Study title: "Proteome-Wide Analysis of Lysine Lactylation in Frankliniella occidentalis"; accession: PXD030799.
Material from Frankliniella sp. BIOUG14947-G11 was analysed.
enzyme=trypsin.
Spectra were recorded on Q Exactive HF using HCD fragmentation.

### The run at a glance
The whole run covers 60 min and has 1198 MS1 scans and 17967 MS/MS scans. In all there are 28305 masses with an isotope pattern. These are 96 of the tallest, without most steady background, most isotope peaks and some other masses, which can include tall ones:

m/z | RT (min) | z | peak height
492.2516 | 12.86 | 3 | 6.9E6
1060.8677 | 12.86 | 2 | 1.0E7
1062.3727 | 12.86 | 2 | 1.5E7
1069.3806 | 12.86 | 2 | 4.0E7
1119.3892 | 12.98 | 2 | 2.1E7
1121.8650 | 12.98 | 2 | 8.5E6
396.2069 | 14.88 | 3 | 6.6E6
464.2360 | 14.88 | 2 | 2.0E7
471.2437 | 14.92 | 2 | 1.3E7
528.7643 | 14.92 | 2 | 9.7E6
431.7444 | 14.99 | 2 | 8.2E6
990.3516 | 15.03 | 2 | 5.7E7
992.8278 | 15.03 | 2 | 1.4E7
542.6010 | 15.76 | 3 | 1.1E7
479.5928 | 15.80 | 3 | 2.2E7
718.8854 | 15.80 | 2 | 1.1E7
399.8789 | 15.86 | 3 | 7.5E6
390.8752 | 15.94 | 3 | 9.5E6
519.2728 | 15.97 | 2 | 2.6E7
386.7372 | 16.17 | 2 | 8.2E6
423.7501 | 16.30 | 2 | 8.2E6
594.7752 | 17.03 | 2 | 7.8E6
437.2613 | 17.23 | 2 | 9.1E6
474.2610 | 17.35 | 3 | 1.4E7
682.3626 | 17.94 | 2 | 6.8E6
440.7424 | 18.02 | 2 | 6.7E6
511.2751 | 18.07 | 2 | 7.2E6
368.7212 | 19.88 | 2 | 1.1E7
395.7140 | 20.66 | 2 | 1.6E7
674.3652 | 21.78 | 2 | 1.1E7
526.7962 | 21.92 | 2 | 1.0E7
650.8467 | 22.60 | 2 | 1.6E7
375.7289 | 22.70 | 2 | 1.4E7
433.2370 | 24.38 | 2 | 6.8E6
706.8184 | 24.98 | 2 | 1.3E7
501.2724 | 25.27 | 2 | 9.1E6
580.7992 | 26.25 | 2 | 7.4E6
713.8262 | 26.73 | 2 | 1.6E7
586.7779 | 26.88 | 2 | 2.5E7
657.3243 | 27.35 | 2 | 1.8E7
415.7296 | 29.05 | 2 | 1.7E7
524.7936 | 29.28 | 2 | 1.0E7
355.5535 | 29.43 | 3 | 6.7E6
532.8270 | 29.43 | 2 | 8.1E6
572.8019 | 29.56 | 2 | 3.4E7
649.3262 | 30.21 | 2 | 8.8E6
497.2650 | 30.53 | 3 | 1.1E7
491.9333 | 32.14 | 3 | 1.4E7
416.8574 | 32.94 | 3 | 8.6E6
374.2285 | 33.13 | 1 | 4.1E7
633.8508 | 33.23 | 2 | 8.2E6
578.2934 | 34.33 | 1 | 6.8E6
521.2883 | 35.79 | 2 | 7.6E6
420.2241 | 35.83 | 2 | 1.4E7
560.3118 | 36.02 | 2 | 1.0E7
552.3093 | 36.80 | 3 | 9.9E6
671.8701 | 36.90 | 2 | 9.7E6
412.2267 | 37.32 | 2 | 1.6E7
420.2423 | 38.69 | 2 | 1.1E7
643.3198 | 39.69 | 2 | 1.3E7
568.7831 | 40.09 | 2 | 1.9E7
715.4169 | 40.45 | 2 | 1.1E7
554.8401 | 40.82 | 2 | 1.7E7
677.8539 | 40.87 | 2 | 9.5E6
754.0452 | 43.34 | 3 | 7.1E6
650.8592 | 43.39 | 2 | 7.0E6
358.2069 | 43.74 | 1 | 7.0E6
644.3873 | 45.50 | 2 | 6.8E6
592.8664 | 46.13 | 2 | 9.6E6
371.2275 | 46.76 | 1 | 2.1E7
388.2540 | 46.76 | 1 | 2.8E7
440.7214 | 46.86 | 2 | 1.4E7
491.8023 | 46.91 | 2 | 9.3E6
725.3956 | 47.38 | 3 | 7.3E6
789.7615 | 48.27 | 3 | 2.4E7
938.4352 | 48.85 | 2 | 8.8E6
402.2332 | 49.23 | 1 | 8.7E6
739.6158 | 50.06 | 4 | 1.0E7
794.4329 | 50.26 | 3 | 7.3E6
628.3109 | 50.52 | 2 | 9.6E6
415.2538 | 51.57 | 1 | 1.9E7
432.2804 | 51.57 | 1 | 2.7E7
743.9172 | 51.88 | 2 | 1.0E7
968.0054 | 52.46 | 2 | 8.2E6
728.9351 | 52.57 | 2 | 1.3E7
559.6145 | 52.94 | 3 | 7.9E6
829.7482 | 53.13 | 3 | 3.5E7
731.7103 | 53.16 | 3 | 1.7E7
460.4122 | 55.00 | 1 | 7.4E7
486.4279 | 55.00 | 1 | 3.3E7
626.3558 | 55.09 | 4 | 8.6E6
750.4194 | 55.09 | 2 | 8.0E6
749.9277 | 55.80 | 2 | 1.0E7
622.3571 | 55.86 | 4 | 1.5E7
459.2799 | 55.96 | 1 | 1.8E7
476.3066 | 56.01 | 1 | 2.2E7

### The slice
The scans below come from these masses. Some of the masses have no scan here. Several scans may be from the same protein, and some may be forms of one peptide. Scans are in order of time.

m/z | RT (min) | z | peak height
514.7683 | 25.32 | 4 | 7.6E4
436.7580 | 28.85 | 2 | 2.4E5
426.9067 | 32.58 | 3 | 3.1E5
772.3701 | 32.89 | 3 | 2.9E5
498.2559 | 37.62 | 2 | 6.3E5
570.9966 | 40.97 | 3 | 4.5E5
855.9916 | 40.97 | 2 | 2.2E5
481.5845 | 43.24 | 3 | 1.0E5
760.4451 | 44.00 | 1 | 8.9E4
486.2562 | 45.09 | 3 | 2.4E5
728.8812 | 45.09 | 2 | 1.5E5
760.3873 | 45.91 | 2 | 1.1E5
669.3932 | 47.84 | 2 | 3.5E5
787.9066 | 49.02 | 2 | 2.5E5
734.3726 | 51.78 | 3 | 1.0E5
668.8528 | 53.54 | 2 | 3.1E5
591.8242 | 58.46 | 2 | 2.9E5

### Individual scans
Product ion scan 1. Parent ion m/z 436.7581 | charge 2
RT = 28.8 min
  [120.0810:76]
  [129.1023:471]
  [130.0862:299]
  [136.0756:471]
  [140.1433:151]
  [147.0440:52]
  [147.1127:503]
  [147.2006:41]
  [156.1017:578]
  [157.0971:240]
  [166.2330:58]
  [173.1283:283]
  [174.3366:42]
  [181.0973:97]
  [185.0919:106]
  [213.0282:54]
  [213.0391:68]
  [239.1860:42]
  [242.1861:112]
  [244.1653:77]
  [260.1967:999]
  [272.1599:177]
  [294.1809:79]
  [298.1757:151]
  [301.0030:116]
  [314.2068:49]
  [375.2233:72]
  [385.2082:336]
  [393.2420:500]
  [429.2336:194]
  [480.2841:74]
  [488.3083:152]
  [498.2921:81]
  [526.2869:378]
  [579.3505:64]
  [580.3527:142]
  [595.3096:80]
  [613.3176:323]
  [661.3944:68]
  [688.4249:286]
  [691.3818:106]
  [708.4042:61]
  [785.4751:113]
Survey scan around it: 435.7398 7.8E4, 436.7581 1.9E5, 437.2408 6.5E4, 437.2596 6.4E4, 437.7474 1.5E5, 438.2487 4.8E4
Sequence: SPK[Lactyl]IDIK (90%)
Source protein: Apolipophorins (LOC113210405, A0A9C6UD72, Frankliniella occidentalis)
Interpreted peaks:
  [120.0810:76] [unassigned]
  [129.1023:471] [y1-H2O]
  [130.0862:299] [y1-NH3]
  [136.0756:471] [unassigned]
  [140.1433:151] [unassigned]
  [147.0440:52] [unassigned]
  [147.1127:503] [y1]
  [147.2006:41] [unassigned]
  [156.1017:578] [unassigned]
  [157.0971:240] [a2]
  [166.2330:58] [unassigned]
  [173.1283:283] [unassigned]
  [174.3366:42] [unassigned]
  [181.0973:97] [unassigned]
  [185.0919:106] [b2]
  [213.0282:54] [unassigned]
  [213.0391:68] [unassigned]
  [239.1860:42] [unassigned]
  [242.1861:112] [y2-H2O]
  [244.1653:77] [unassigned]
  [260.1967:999] [y2]
  [272.1599:177] [unassigned]
  [294.1809:79] [unassigned]
  [298.1757:151] [internal-PK[Lactyl]]
  [301.0030:116] [unassigned]
  [314.2068:49] [internal-K[Lactyl]I]
  [375.2233:72] [y3]
  [385.2082:336] [b3]
  [393.2420:500] [y6++]
  [429.2336:194] [internal-K[Lactyl]ID]
  [480.2841:74] [b4-H2O]
  [488.3083:152] [y4]
  [498.2921:81] [b4]
  [526.2869:378] [internal-PK[Lactyl]ID]
  [579.3505:64] [unassigned]
  [580.3527:142] [unassigned]
  [595.3096:80] [b5-H2O]
  [613.3176:323] [b5]
  [661.3944:68] [unassigned]
  [688.4249:286] [y5]
  [691.3818:106] [unassigned]
  [708.4042:61] [unassigned]
  [785.4751:113] [y6]

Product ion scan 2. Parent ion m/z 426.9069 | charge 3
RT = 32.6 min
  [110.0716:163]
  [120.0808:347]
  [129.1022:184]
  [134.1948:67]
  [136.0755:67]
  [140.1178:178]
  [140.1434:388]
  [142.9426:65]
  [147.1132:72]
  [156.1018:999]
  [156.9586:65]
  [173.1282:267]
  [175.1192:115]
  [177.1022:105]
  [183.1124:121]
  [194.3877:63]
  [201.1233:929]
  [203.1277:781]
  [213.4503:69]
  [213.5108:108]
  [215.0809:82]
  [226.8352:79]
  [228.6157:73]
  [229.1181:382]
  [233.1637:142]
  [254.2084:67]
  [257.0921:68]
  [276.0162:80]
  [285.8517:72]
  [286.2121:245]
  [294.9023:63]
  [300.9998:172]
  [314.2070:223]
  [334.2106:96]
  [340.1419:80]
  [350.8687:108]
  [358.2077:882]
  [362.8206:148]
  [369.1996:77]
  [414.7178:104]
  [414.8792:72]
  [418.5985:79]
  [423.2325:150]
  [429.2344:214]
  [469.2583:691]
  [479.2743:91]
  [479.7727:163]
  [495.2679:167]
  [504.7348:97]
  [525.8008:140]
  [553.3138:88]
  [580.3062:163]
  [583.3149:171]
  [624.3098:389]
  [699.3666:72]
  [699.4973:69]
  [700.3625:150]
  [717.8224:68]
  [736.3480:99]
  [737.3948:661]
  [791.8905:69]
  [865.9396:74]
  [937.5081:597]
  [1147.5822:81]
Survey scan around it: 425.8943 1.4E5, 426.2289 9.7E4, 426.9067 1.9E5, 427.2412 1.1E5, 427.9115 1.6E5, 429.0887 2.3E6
Sequence: IDIK[Lactyl]IEHPGGK (75%)
Source protein: Apolipophorins (LOC113210405, A0A9C6UD72, Frankliniella occidentalis), if the peptide is right
Interpreted peaks:
  [110.0716:163] [Imm-H]
  [120.0808:347] [unassigned]
  [129.1022:184] [y1-H2O]
  [134.1948:67] [unassigned]
  [136.0755:67] [unassigned]
  [140.1178:178] [unassigned]
  [140.1434:388] [unassigned]
  [142.9426:65] [unassigned]
  [147.1132:72] [y1]
  [156.1018:999] [unassigned]
  [156.9586:65] [unassigned]
  [173.1282:267] [unassigned]
  [175.1192:115] [unassigned]
  [177.1022:105] [unassigned]
  [183.1124:121] [unassigned]
  [194.3877:63] [unassigned]
  [201.1233:929] [a2]
  [203.1277:781] [unassigned]
  [213.4503:69] [unassigned]
  [213.5108:108] [unassigned]
  [215.0809:82] [unassigned]
  [226.8352:79] [unassigned]
  [228.6157:73] [unassigned]
  [229.1181:382] [b2]
  [233.1637:142] [unassigned]
  [254.2084:67] [unassigned]
  [257.0921:68] [unassigned]
  [276.0162:80] [unassigned]
  [285.8517:72] [unassigned]
  [286.2121:245] [unassigned]
  [294.9023:63] [unassigned]
  [300.9998:172] [unassigned]
  [314.2070:223] [a3]
  [334.2106:96] [unassigned]
  [340.1419:80] [unassigned]
  [350.8687:108] [y9+++]
  [358.2077:882] [y4]
  [362.8206:148] [unassigned]
  [369.1996:77] [y7++]
  [414.7178:104] [unassigned]
  [414.8792:72] [unassigned]
  [418.5985:79] [unassigned]
  [423.2325:150] [unassigned]
  [429.2344:214] [internal-DIK[Lactyl]]
  [469.2583:691] [y8++]
  [479.2743:91] [unassigned]
  [479.7727:163] [unassigned]
  [495.2679:167] [y5]
  [504.7348:97] [unassigned]
  [525.8008:140] [y9++]
  [553.3138:88] [unassigned]
  [580.3062:163] [internal-K[Lactyl]IEH]
  [583.3149:171] [y10++]
  [624.3098:389] [y6]
  [699.3666:72] [unassigned]
  [699.4973:69] [unassigned]
  [700.3625:150] [unassigned]
  [717.8224:68] [unassigned]
  [736.3480:99] [unassigned]
  [737.3948:661] [y7]
  [791.8905:69] [unassigned]
  [865.9396:74] [unassigned]
  [937.5081:597] [y8]
  [1147.5822:81] [unassigned]

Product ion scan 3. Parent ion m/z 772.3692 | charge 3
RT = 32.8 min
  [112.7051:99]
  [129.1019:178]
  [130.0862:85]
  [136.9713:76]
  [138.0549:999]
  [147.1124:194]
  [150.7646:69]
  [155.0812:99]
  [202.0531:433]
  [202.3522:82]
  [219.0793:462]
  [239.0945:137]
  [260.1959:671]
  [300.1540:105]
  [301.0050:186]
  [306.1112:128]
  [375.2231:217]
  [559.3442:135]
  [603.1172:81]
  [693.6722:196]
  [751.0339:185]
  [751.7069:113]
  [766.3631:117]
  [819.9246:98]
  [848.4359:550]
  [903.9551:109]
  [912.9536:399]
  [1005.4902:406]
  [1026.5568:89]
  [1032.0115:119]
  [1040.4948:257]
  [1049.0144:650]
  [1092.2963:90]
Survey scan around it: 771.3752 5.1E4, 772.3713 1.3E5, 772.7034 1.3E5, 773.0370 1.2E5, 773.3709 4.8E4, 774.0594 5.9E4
Sequence: AM[Oxidation]SGQEGNNGQK[Lactyl]HSEIAIDLK (30%)
Source protein: Apolipophorins (LOC113210405, A0A9C6UD72, Frankliniella occidentalis), if the peptide is right
Interpreted peaks:
  [112.7051:99] [unassigned]
  [129.1019:178] [y1-H2O]
  [130.0862:85] [y1-NH3]
  [136.9713:76] [unassigned]
  [138.0549:999] [unassigned]
  [147.1124:194] [y1]
  [150.7646:69] [unassigned]
  [155.0812:99] [b2-CH4SO]
  [202.0531:433] [unassigned]
  [202.3522:82] [unassigned]
  [219.0793:462] [b2]
  [239.0945:137] [unassigned]
  [260.1959:671] [y2]
  [300.1540:105] [internal-AID]
  [301.0050:186] [unassigned]
  [306.1112:128] [b3]
  [375.2231:217] [y3]
  [559.3442:135] [y5]
  [603.1172:81] [unassigned]
  [693.6722:196] [unassigned]
  [751.0339:185] [p-CH4SO+++]
  [751.7069:113] [unassigned]
  [766.3631:117] [p-H2O+++]
  [819.9246:98] [y14++]
  [848.4359:550] [y15++]
  [903.9551:109] [y16-H2O++]
  [912.9536:399] [y16++]
  [1005.4902:406] [y18++]
  [1026.5568:89] [unassigned]
  [1032.0115:119] [unassigned]
  [1040.4948:257] [y19-NH3++]
  [1049.0144:650] [y19++]
  [1092.2963:90] [unassigned]

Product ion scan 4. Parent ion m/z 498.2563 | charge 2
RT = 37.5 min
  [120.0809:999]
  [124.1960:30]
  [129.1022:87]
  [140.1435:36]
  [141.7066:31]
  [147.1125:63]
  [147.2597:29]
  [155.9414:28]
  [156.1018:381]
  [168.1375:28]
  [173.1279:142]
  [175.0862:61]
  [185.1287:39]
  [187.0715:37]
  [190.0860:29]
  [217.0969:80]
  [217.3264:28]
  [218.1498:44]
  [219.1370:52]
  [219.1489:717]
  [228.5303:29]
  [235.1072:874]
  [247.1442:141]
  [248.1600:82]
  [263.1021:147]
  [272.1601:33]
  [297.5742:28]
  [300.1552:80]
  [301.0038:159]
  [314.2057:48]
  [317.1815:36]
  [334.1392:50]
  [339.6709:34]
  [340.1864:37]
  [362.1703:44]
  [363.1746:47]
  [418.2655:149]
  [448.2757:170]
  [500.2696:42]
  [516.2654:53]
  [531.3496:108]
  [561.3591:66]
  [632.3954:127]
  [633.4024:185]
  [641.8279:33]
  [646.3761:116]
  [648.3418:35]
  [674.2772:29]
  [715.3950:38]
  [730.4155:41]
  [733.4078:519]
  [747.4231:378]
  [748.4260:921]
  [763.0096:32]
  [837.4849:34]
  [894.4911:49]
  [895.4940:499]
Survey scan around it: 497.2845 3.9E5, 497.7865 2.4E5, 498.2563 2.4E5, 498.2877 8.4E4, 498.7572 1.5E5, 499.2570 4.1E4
Sequence: DFSDIK[Lactyl]AK (90%)
Source protein: Apolipophorins (LOC113210405, A0A9C6UD72, Frankliniella occidentalis)
Interpreted peaks:
  [120.0809:999] [Imm-F]
  [124.1960:30] [unassigned]
  [129.1022:87] [y1-H2O]
  [140.1435:36] [unassigned]
  [141.7066:31] [unassigned]
  [147.1125:63] [y1]
  [147.2597:29] [unassigned]
  [155.9414:28] [unassigned]
  [156.1018:381] [unassigned]
  [168.1375:28] [unassigned]
  [173.1279:142] [unassigned]
  [175.0862:61] [unassigned]
  [185.1287:39] [unassigned]
  [187.0715:37] [unassigned]
  [190.0860:29] [unassigned]
  [217.0969:80] [unassigned]
  [217.3264:28] [unassigned]
  [218.1498:44] [y2]
  [219.1370:52] [unassigned]
  [219.1489:717] [unassigned]
  [228.5303:29] [unassigned]
  [235.1072:874] [a2]
  [247.1442:141] [unassigned]
  [248.1600:82] [unassigned]
  [263.1021:147] [b2]
  [272.1601:33] [unassigned]
  [297.5742:28] [unassigned]
  [300.1552:80] [unassigned]
  [301.0038:159] [unassigned]
  [314.2057:48] [unassigned]
  [317.1815:36] [unassigned]
  [334.1392:50] [unassigned]
  [339.6709:34] [unassigned]
  [340.1864:37] [unassigned]
  [362.1703:44] [unassigned]
  [363.1746:47] [unassigned]
  [418.2655:149] [y3]
  [448.2757:170] [unassigned]
  [500.2696:42] [internal-DIK[Lactyl]A]
  [516.2654:53] [internal-SDIK[Lactyl]]
  [531.3496:108] [y4]
  [561.3591:66] [unassigned]
  [632.3954:127] [unassigned]
  [633.4024:185] [unassigned]
  [641.8279:33] [unassigned]
  [646.3761:116] [y5]
  [648.3418:35] [unassigned]
  [674.2772:29] [unassigned]
  [715.3950:38] [y6-H2O]
  [730.4155:41] [unassigned]
  [733.4078:519] [y6]
  [747.4231:378] [unassigned]
  [748.4260:921] [unassigned]
  [763.0096:32] [unassigned]
  [837.4849:34] [unassigned]
  [894.4911:49] [unassigned]
  [895.4940:499] [unassigned]

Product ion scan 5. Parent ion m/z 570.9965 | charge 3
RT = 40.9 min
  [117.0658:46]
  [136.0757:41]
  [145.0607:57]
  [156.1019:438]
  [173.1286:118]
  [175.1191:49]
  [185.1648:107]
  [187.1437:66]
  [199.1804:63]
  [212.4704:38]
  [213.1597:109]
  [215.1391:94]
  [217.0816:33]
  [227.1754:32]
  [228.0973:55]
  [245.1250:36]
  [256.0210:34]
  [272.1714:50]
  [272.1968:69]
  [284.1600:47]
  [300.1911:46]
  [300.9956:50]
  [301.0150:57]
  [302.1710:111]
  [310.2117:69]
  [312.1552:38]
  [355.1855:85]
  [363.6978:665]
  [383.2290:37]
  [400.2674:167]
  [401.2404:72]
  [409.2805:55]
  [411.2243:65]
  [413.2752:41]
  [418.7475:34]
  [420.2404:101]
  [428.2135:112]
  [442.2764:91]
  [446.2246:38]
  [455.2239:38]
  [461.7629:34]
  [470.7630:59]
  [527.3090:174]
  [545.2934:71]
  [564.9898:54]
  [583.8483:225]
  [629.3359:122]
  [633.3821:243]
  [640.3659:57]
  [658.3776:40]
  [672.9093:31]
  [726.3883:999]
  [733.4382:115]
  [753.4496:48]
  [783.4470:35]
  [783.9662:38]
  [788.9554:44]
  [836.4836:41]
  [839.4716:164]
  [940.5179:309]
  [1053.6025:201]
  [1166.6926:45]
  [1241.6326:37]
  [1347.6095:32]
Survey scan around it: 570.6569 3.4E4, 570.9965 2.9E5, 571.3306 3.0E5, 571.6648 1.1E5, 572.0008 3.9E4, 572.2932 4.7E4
Sequence: GSTK[Lactyl]VILTLPNDKPR (90%)
Source protein: Apolipophorins (LOC113210405, A0A9C6UD72, Frankliniella occidentalis)
Interpreted peaks:
  [117.0658:46] [a2]
  [136.0757:41] [unassigned]
  [145.0607:57] [b2]
  [156.1019:438] [unassigned]
  [173.1286:118] [unassigned]
  [175.1191:49] [y1]
  [185.1648:107] [internal-VI-CO]
  [187.1437:66] [internal-LT-CO]
  [199.1804:63] [internal-IL-CO]
  [212.4704:38] [unassigned]
  [213.1597:109] [internal-VI]
  [215.1391:94] [internal-LT]
  [217.0816:33] [unassigned]
  [227.1754:32] [internal-IL]
  [228.0973:55] [b3-H2O]
  [245.1250:36] [unassigned]
  [256.0210:34] [unassigned]
  [272.1714:50] [y2]
  [272.1968:69] [internal-K[Lactyl]V-CO]
  [284.1600:47] [internal-TK[Lactyl]-H2O]
  [300.1911:46] [internal-K[Lactyl]V]
  [300.9956:50] [unassigned]
  [301.0150:57] [unassigned]
  [302.1710:111] [internal-TK[Lactyl]]
  [310.2117:69] [unassigned]
  [312.1552:38] [unassigned]
  [355.1855:85] [y6-NH3++]
  [363.6978:665] [y6++]
  [383.2290:37] [internal-TK[Lactyl]V-H2O]
  [400.2674:167] [y3]
  [401.2404:72] [internal-TK[Lactyl]V]
  [409.2805:55] [unassigned]
  [411.2243:65] [unassigned]
  [413.2752:41] [internal-K[Lactyl]VI]
  [418.7475:34] [unassigned]
  [420.2404:101] [y7++]
  [428.2135:112] [b4-H2O]
  [442.2764:91] [unassigned]
  [446.2246:38] [b4]
  [455.2239:38] [internal-PNDK]
  [461.7629:34] [y8-H2O++]
  [470.7630:59] [y8++]
  [527.3090:174] [y9++]
  [545.2934:71] [b5]
  [564.9898:54] [p-H2O+++]
  [583.8483:225] [y10++]
  [629.3359:122] [y5]
  [633.3821:243] [y11++]
  [640.3659:57] [b6-H2O]
  [658.3776:40] [b6]
  [672.9093:31] [unassigned]
  [726.3883:999] [y6]
  [733.4382:115] [y12++]
  [753.4496:48] [b7-H2O]
  [783.4470:35] [unassigned]
  [783.9662:38] [y13++]
  [788.9554:44] [unassigned]
  [836.4836:41] [unassigned]
  [839.4716:164] [y7]
  [940.5179:309] [y8]
  [1053.6025:201] [y9]
  [1166.6926:45] [y10]
  [1241.6326:37] [unassigned]
  [1347.6095:32] [unassigned]

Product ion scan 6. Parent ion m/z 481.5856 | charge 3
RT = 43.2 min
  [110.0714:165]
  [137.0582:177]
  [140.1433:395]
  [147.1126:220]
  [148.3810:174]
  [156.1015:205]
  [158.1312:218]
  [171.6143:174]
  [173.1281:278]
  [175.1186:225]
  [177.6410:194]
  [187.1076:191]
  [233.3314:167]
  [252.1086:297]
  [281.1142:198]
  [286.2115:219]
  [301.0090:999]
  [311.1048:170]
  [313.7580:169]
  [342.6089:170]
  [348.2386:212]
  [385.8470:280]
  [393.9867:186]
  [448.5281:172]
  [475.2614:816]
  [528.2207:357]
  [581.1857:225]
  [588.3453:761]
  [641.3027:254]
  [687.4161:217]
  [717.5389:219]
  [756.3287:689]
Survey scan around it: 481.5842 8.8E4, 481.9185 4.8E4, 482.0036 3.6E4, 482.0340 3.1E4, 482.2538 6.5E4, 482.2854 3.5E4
Sequence: HNFEIDVLNK[Carboxymethyl]R (75%)
Source protein: Apolipophorins (LOC113210405, A0A9C6UD72, Frankliniella occidentalis), if the peptide is right
Interpreted peaks:
  [110.0714:165] [Imm-H]
  [137.0582:177] [unassigned]
  [140.1433:395] [unassigned]
  [147.1126:220] [unassigned]
  [148.3810:174] [unassigned]
  [156.1015:205] [unassigned]
  [158.1312:218] [unassigned]
  [171.6143:174] [unassigned]
  [173.1281:278] [unassigned]
  [175.1186:225] [y1]
  [177.6410:194] [unassigned]
  [187.1076:191] [unassigned]
  [233.3314:167] [unassigned]
  [252.1086:297] [b2]
  [281.1142:198] [unassigned]
  [286.2115:219] [unassigned]
  [301.0090:999] [unassigned]
  [311.1048:170] [unassigned]
  [313.7580:169] [unassigned]
  [342.6089:170] [unassigned]
  [348.2386:212] [unassigned]
  [385.8470:280] [unassigned]
  [393.9867:186] [unassigned]
  [448.5281:172] [unassigned]
  [475.2614:816] [y3]
  [528.2207:357] [b4]
  [581.1857:225] [unassigned]
  [588.3453:761] [y4]
  [641.3027:254] [b5]
  [687.4161:217] [y5]
  [717.5389:219] [unassigned]
  [756.3287:689] [b6]

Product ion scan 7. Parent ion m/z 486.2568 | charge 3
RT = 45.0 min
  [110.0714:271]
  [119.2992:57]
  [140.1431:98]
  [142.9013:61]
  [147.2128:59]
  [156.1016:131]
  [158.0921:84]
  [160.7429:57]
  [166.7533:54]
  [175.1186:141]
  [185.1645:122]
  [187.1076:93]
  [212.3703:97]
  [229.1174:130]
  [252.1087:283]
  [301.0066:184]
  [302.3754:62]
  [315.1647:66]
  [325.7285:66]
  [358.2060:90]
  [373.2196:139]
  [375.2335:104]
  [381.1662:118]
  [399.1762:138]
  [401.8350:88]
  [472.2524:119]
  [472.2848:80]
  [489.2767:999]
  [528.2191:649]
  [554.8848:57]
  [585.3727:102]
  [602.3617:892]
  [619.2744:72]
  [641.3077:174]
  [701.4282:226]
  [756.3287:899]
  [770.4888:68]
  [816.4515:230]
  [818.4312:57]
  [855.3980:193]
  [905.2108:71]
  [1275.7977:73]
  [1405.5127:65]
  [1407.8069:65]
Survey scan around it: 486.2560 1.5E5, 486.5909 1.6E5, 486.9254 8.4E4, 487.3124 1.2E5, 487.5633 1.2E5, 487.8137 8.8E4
Sequence: HNFEIDVLNK[Lactyl]R (90%)
Source protein: Apolipophorins (LOC113210405, A0A9C6UD72, Frankliniella occidentalis)
Interpreted peaks:
  [110.0714:271] [Imm-H]
  [119.2992:57] [unassigned]
  [140.1431:98] [unassigned]
  [142.9013:61] [unassigned]
  [147.2128:59] [unassigned]
  [156.1016:131] [unassigned]
  [158.0921:84] [y1-NH3]
  [160.7429:57] [unassigned]
  [166.7533:54] [unassigned]
  [175.1186:141] [y1]
  [185.1645:122] [unassigned]
  [187.1076:93] [unassigned]
  [212.3703:97] [unassigned]
  [229.1174:130] [internal-ID]
  [252.1087:283] [b2]
  [301.0066:184] [unassigned]
  [302.3754:62] [unassigned]
  [315.1647:66] [internal-NK[Lactyl]]
  [325.7285:66] [unassigned]
  [358.2060:90] [y2-NH3]
  [373.2196:139] [unassigned]
  [375.2335:104] [y2]
  [381.1662:118] [b3-H2O]
  [399.1762:138] [b3]
  [401.8350:88] [unassigned]
  [472.2524:119] [y3-NH3]
  [472.2848:80] [unassigned]
  [489.2767:999] [y3]
  [528.2191:649] [b4]
  [554.8848:57] [unassigned]
  [585.3727:102] [unassigned]
  [602.3617:892] [y4]
  [619.2744:72] [unassigned]
  [641.3077:174] [b5]
  [701.4282:226] [y5]
  [756.3287:899] [b6]
  [770.4888:68] [unassigned]
  [816.4515:230] [y6]
  [818.4312:57] [unassigned]
  [855.3980:193] [b7]
  [905.2108:71] [unassigned]
  [1275.7977:73] [unassigned]
  [1405.5127:65] [unassigned]
  [1407.8069:65] [unassigned]

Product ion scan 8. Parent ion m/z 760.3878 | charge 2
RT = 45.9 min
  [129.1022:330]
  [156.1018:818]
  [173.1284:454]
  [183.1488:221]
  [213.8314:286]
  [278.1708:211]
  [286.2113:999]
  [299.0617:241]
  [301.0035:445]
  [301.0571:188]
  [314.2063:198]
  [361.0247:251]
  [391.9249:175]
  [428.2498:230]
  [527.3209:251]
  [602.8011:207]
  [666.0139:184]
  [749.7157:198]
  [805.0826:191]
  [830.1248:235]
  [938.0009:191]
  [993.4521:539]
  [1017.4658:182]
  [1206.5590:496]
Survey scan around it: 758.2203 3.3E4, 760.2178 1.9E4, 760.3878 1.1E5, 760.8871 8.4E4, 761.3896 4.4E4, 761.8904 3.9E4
Sequence: K[Lactyl]INVGVDLDM[Oxidation]AEK (40%)
Source protein: Apolipophorins (LOC113210405, A0A9C6UD72, Frankliniella occidentalis), if the peptide is right
Interpreted peaks:
  [129.1022:330] [y1-H2O]
  [156.1018:818] [unassigned]
  [173.1284:454] [a1]
  [183.1488:221] [unassigned]
  [213.8314:286] [unassigned]
  [278.1708:211] [unassigned]
  [286.2113:999] [a2]
  [299.0617:241] [unassigned]
  [301.0035:445] [unassigned]
  [301.0571:188] [unassigned]
  [314.2063:198] [b2]
  [361.0247:251] [unassigned]
  [391.9249:175] [unassigned]
  [428.2498:230] [b3]
  [527.3209:251] [b4]
  [602.8011:207] [unassigned]
  [666.0139:184] [unassigned]
  [749.7157:198] [unassigned]
  [805.0826:191] [unassigned]
  [830.1248:235] [unassigned]
  [938.0009:191] [unassigned]
  [993.4521:539] [y9]
  [1017.4658:182] [unassigned]
  [1206.5590:496] [y11]

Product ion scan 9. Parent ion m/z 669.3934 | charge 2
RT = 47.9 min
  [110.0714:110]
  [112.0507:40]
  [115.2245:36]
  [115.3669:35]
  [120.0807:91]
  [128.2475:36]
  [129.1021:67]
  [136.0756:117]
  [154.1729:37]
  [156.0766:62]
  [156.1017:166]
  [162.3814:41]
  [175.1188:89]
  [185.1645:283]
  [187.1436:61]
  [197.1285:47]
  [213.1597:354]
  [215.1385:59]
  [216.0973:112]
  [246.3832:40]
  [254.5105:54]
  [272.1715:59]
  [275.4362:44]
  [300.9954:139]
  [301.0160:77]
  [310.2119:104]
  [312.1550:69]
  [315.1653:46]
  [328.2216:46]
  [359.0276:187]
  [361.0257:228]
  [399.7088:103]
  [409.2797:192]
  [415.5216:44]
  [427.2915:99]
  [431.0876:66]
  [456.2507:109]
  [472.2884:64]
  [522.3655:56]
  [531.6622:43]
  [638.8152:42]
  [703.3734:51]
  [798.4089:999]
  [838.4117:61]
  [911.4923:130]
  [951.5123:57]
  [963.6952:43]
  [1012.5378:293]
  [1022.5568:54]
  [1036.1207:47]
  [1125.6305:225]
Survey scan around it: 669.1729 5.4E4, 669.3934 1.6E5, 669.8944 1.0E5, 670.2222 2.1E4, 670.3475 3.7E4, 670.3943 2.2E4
Sequence: VILTLPNDK[Lactyl]PR (90%)
Source protein: Apolipophorins (LOC113210405, A0A9C6UD72, Frankliniella occidentalis)
Interpreted peaks:
  [110.0714:110] [unassigned]
  [112.0507:40] [unassigned]
  [115.2245:36] [unassigned]
  [115.3669:35] [unassigned]
  [120.0807:91] [unassigned]
  [128.2475:36] [unassigned]
  [129.1021:67] [unassigned]
  [136.0756:117] [unassigned]
  [154.1729:37] [unassigned]
  [156.0766:62] [unassigned]
  [156.1017:166] [unassigned]
  [162.3814:41] [unassigned]
  [175.1188:89] [y1]
  [185.1645:283] [a2]
  [187.1436:61] [internal-LT-CO]
  [197.1285:47] [internal-LT-H2O]
  [213.1597:354] [b2]
  [215.1385:59] [internal-LT]
  [216.0973:112] [unassigned]
  [246.3832:40] [unassigned]
  [254.5105:54] [unassigned]
  [272.1715:59] [y2]
  [275.4362:44] [unassigned]
  [300.9954:139] [unassigned]
  [301.0160:77] [unassigned]
  [310.2119:104] [internal-ILT-H2O]
  [312.1550:69] [unassigned]
  [315.1653:46] [unassigned]
  [328.2216:46] [internal-ILT]
  [359.0276:187] [unassigned]
  [361.0257:228] [unassigned]
  [399.7088:103] [y6++]
  [409.2797:192] [b4-H2O]
  [415.5216:44] [unassigned]
  [427.2915:99] [b4]
  [431.0876:66] [unassigned]
  [456.2507:109] [y7++]
  [472.2884:64] [y3]
  [522.3655:56] [b5-H2O]
  [531.6622:43] [unassigned]
  [638.8152:42] [unassigned]
  [703.3734:51] [unassigned]
  [798.4089:999] [y6]
  [838.4117:61] [unassigned]
  [911.4923:130] [y7]
  [951.5123:57] [unassigned]
  [963.6952:43] [unassigned]
  [1012.5378:293] [y8]
  [1022.5568:54] [unassigned]
  [1036.1207:47] [unassigned]
  [1125.6305:225] [y9]

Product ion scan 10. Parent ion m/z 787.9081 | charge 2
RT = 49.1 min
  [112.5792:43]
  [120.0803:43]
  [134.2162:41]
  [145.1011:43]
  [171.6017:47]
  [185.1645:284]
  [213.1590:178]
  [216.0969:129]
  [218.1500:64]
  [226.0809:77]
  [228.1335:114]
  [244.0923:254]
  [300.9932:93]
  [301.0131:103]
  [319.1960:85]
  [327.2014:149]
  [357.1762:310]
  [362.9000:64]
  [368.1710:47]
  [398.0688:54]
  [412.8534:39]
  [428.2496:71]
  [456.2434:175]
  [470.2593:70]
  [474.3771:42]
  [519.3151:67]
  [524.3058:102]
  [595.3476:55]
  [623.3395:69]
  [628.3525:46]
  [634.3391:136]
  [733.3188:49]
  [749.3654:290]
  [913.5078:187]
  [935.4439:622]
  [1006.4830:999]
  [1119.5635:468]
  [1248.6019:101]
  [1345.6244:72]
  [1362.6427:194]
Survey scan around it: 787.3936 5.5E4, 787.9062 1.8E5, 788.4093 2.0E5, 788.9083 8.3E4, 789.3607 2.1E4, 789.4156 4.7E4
Sequence: VLNELAWDDK[Lactyl]TAK (90%)
Source protein: Apolipophorins (LOC113210405, A0A9C6UD72, Frankliniella occidentalis)
Interpreted peaks:
  [112.5792:43] [unassigned]
  [120.0803:43] [unassigned]
  [134.2162:41] [unassigned]
  [145.1011:43] [unassigned]
  [171.6017:47] [unassigned]
  [185.1645:284] [a2]
  [213.1590:178] [b2]
  [216.0969:129] [internal-NE-CO]
  [218.1500:64] [y2]
  [226.0809:77] [internal-NE-H2O]
  [228.1335:114] [internal-LN]
  [244.0923:254] [internal-NE]
  [300.9932:93] [unassigned]
  [301.0131:103] [unassigned]
  [319.1960:85] [y3]
  [327.2014:149] [b3]
  [357.1762:310] [internal-LNE]
  [362.9000:64] [unassigned]
  [368.1710:47] [unassigned]
  [398.0688:54] [unassigned]
  [412.8534:39] [unassigned]
  [428.2496:71] [a4]
  [456.2434:175] [b4]
  [470.2593:70] [internal-LNEL]
  [474.3771:42] [unassigned]
  [519.3151:67] [y4]
  [524.3058:102] [unassigned]
  [595.3476:55] [unassigned]
  [623.3395:69] [b6-NH3]
  [628.3525:46] [unassigned]
  [634.3391:136] [y5]
  [733.3188:49] [unassigned]
  [749.3654:290] [y6]
  [913.5078:187] [unassigned]
  [935.4439:622] [y7]
  [1006.4830:999] [y8]
  [1119.5635:468] [y9]
  [1248.6019:101] [y10]
  [1345.6244:72] [y11-NH3]
  [1362.6427:194] [y11]

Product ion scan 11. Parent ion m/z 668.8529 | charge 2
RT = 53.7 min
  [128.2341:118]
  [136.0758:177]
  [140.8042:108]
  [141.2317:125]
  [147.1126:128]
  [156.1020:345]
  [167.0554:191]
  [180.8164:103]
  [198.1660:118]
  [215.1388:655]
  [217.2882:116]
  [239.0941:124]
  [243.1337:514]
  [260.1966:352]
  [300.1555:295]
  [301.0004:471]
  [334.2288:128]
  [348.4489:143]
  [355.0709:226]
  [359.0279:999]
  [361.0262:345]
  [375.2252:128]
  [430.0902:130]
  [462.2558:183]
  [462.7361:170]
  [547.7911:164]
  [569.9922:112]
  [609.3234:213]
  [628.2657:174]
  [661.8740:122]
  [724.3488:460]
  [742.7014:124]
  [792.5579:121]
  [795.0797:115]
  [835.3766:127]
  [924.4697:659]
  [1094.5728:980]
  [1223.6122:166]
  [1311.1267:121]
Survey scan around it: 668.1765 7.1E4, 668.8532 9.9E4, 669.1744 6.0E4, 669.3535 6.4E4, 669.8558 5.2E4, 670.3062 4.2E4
Sequence: IEGLK[Lactyl]DFSDIK (90%)
Source protein: Apolipophorins (LOC113210405, A0A9C6UD72, Frankliniella occidentalis)
Interpreted peaks:
  [128.2341:118] [unassigned]
  [136.0758:177] [unassigned]
  [140.8042:108] [unassigned]
  [141.2317:125] [unassigned]
  [147.1126:128] [y1]
  [156.1020:345] [unassigned]
  [167.0554:191] [unassigned]
  [180.8164:103] [unassigned]
  [198.1660:118] [unassigned]
  [215.1388:655] [a2]
  [217.2882:116] [unassigned]
  [239.0941:124] [unassigned]
  [243.1337:514] [b2]
  [260.1966:352] [y2]
  [300.1555:295] [b3]
  [301.0004:471] [unassigned]
  [334.2288:128] [unassigned]
  [348.4489:143] [unassigned]
  [355.0709:226] [unassigned]
  [359.0279:999] [unassigned]
  [361.0262:345] [unassigned]
  [375.2252:128] [y3]
  [430.0902:130] [unassigned]
  [462.2558:183] [y4]
  [462.7361:170] [y7++]
  [547.7911:164] [y9++]
  [569.9922:112] [unassigned]
  [609.3234:213] [y5]
  [628.2657:174] [unassigned]
  [661.8740:122] [unassigned]
  [724.3488:460] [y6]
  [742.7014:124] [unassigned]
  [792.5579:121] [unassigned]
  [795.0797:115] [unassigned]
  [835.3766:127] [unassigned]
  [924.4697:659] [y7]
  [1094.5728:980] [y9]
  [1223.6122:166] [y10]
  [1311.1267:121] [unassigned]

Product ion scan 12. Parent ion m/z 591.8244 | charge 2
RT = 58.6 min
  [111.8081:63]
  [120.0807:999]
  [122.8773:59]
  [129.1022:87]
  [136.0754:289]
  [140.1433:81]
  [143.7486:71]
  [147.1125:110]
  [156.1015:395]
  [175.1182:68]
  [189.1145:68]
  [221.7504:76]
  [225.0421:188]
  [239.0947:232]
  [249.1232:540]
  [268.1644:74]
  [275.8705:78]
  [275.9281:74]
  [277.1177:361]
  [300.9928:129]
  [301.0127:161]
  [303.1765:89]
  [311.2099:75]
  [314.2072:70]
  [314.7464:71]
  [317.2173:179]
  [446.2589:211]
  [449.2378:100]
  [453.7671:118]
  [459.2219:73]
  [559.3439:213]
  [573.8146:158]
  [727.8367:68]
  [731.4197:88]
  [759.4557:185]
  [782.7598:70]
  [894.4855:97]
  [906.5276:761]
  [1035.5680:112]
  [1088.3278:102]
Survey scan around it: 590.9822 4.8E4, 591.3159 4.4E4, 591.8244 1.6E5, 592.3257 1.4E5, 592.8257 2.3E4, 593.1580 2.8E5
Sequence: FEFK[Lactyl]IEGLK (90%)
Source protein: Apolipophorins (LOC113210405, A0A9C6UD72, Frankliniella occidentalis)
Interpreted peaks:
  [111.8081:63] [unassigned]
  [120.0807:999] [Imm-F]
  [122.8773:59] [unassigned]
  [129.1022:87] [y1-H2O]
  [136.0754:289] [unassigned]
  [140.1433:81] [unassigned]
  [143.7486:71] [unassigned]
  [147.1125:110] [y1]
  [156.1015:395] [unassigned]
  [175.1182:68] [unassigned]
  [189.1145:68] [unassigned]
  [221.7504:76] [unassigned]
  [225.0421:188] [unassigned]
  [239.0947:232] [unassigned]
  [249.1232:540] [a2]
  [268.1644:74] [unassigned]
  [275.8705:78] [unassigned]
  [275.9281:74] [unassigned]
  [277.1177:361] [b2]
  [300.9928:129] [unassigned]
  [301.0127:161] [unassigned]
  [303.1765:89] [unassigned]
  [311.2099:75] [unassigned]
  [314.2072:70] [internal-K[Lactyl]I]
  [314.7464:71] [unassigned]
  [317.2173:179] [y3]
  [446.2589:211] [y4]
  [449.2378:100] [unassigned]
  [453.7671:118] [y7++]
  [459.2219:73] [unassigned]
  [559.3439:213] [y5]
  [573.8146:158] [unassigned]
  [727.8367:68] [unassigned]
  [731.4197:88] [unassigned]
  [759.4557:185] [y6]
  [782.7598:70] [unassigned]
  [894.4855:97] [unassigned]
  [906.5276:761] [y7]
  [1035.5680:112] [y8]
  [1088.3278:102] [unassigned]

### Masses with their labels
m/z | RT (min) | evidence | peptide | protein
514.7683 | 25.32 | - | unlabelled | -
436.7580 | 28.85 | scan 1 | SPK[Lactyl]IDIK | Apolipophorins (A0A9C6UD72)
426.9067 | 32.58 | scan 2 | IDIK[Lactyl]IEHPGGK (uncertain) | Apolipophorins (A0A9C6UD72), if the peptide is right
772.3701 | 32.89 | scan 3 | AM[Oxidation]SGQEGNNGQK[Lactyl]HSEIAIDLK (only a guess) | Apolipophorins (A0A9C6UD72), if the peptide is right
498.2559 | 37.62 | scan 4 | DFSDIK[Lactyl]AK | Apolipophorins (A0A9C6UD72)
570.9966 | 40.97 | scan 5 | GSTK[Lactyl]VILTLPNDKPR | Apolipophorins (A0A9C6UD72)
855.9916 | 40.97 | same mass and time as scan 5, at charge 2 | GSTK[Lactyl]VILTLPNDKPR | Apolipophorins (A0A9C6UD72)
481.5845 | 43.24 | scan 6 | HNFEIDVLNK[Carboxymethyl]R (uncertain) | Apolipophorins (A0A9C6UD72), if the peptide is right
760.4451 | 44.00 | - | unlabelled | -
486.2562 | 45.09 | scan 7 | HNFEIDVLNK[Lactyl]R | Apolipophorins (A0A9C6UD72)
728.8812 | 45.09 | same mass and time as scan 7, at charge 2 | HNFEIDVLNK[Lactyl]R | Apolipophorins (A0A9C6UD72)
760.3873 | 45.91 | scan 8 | K[Lactyl]INVGVDLDM[Oxidation]AEK (only a guess) | Apolipophorins (A0A9C6UD72), if the peptide is right
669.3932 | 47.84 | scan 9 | VILTLPNDK[Lactyl]PR | Apolipophorins (A0A9C6UD72)
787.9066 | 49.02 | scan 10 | VLNELAWDDK[Lactyl]TAK | Apolipophorins (A0A9C6UD72)
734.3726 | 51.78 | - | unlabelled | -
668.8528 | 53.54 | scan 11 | IEGLK[Lactyl]DFSDIK | Apolipophorins (A0A9C6UD72)
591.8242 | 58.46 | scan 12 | FEFK[Lactyl]IEGLK | Apolipophorins (A0A9C6UD72)

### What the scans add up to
- Scans 1, 4, 5, 7, 9, 10, 11 and 12: 8 peptides of Apolipophorins (LOC113210405, A0A9C6UD72, Frankliniella occidentalis). These scans cover residues 1773-1785, 1797-1811, 1844-1860, 1871-1881 and 1912-1918 of its 3418 residues. Scans 2, 3, 6 and 8 may belong here too.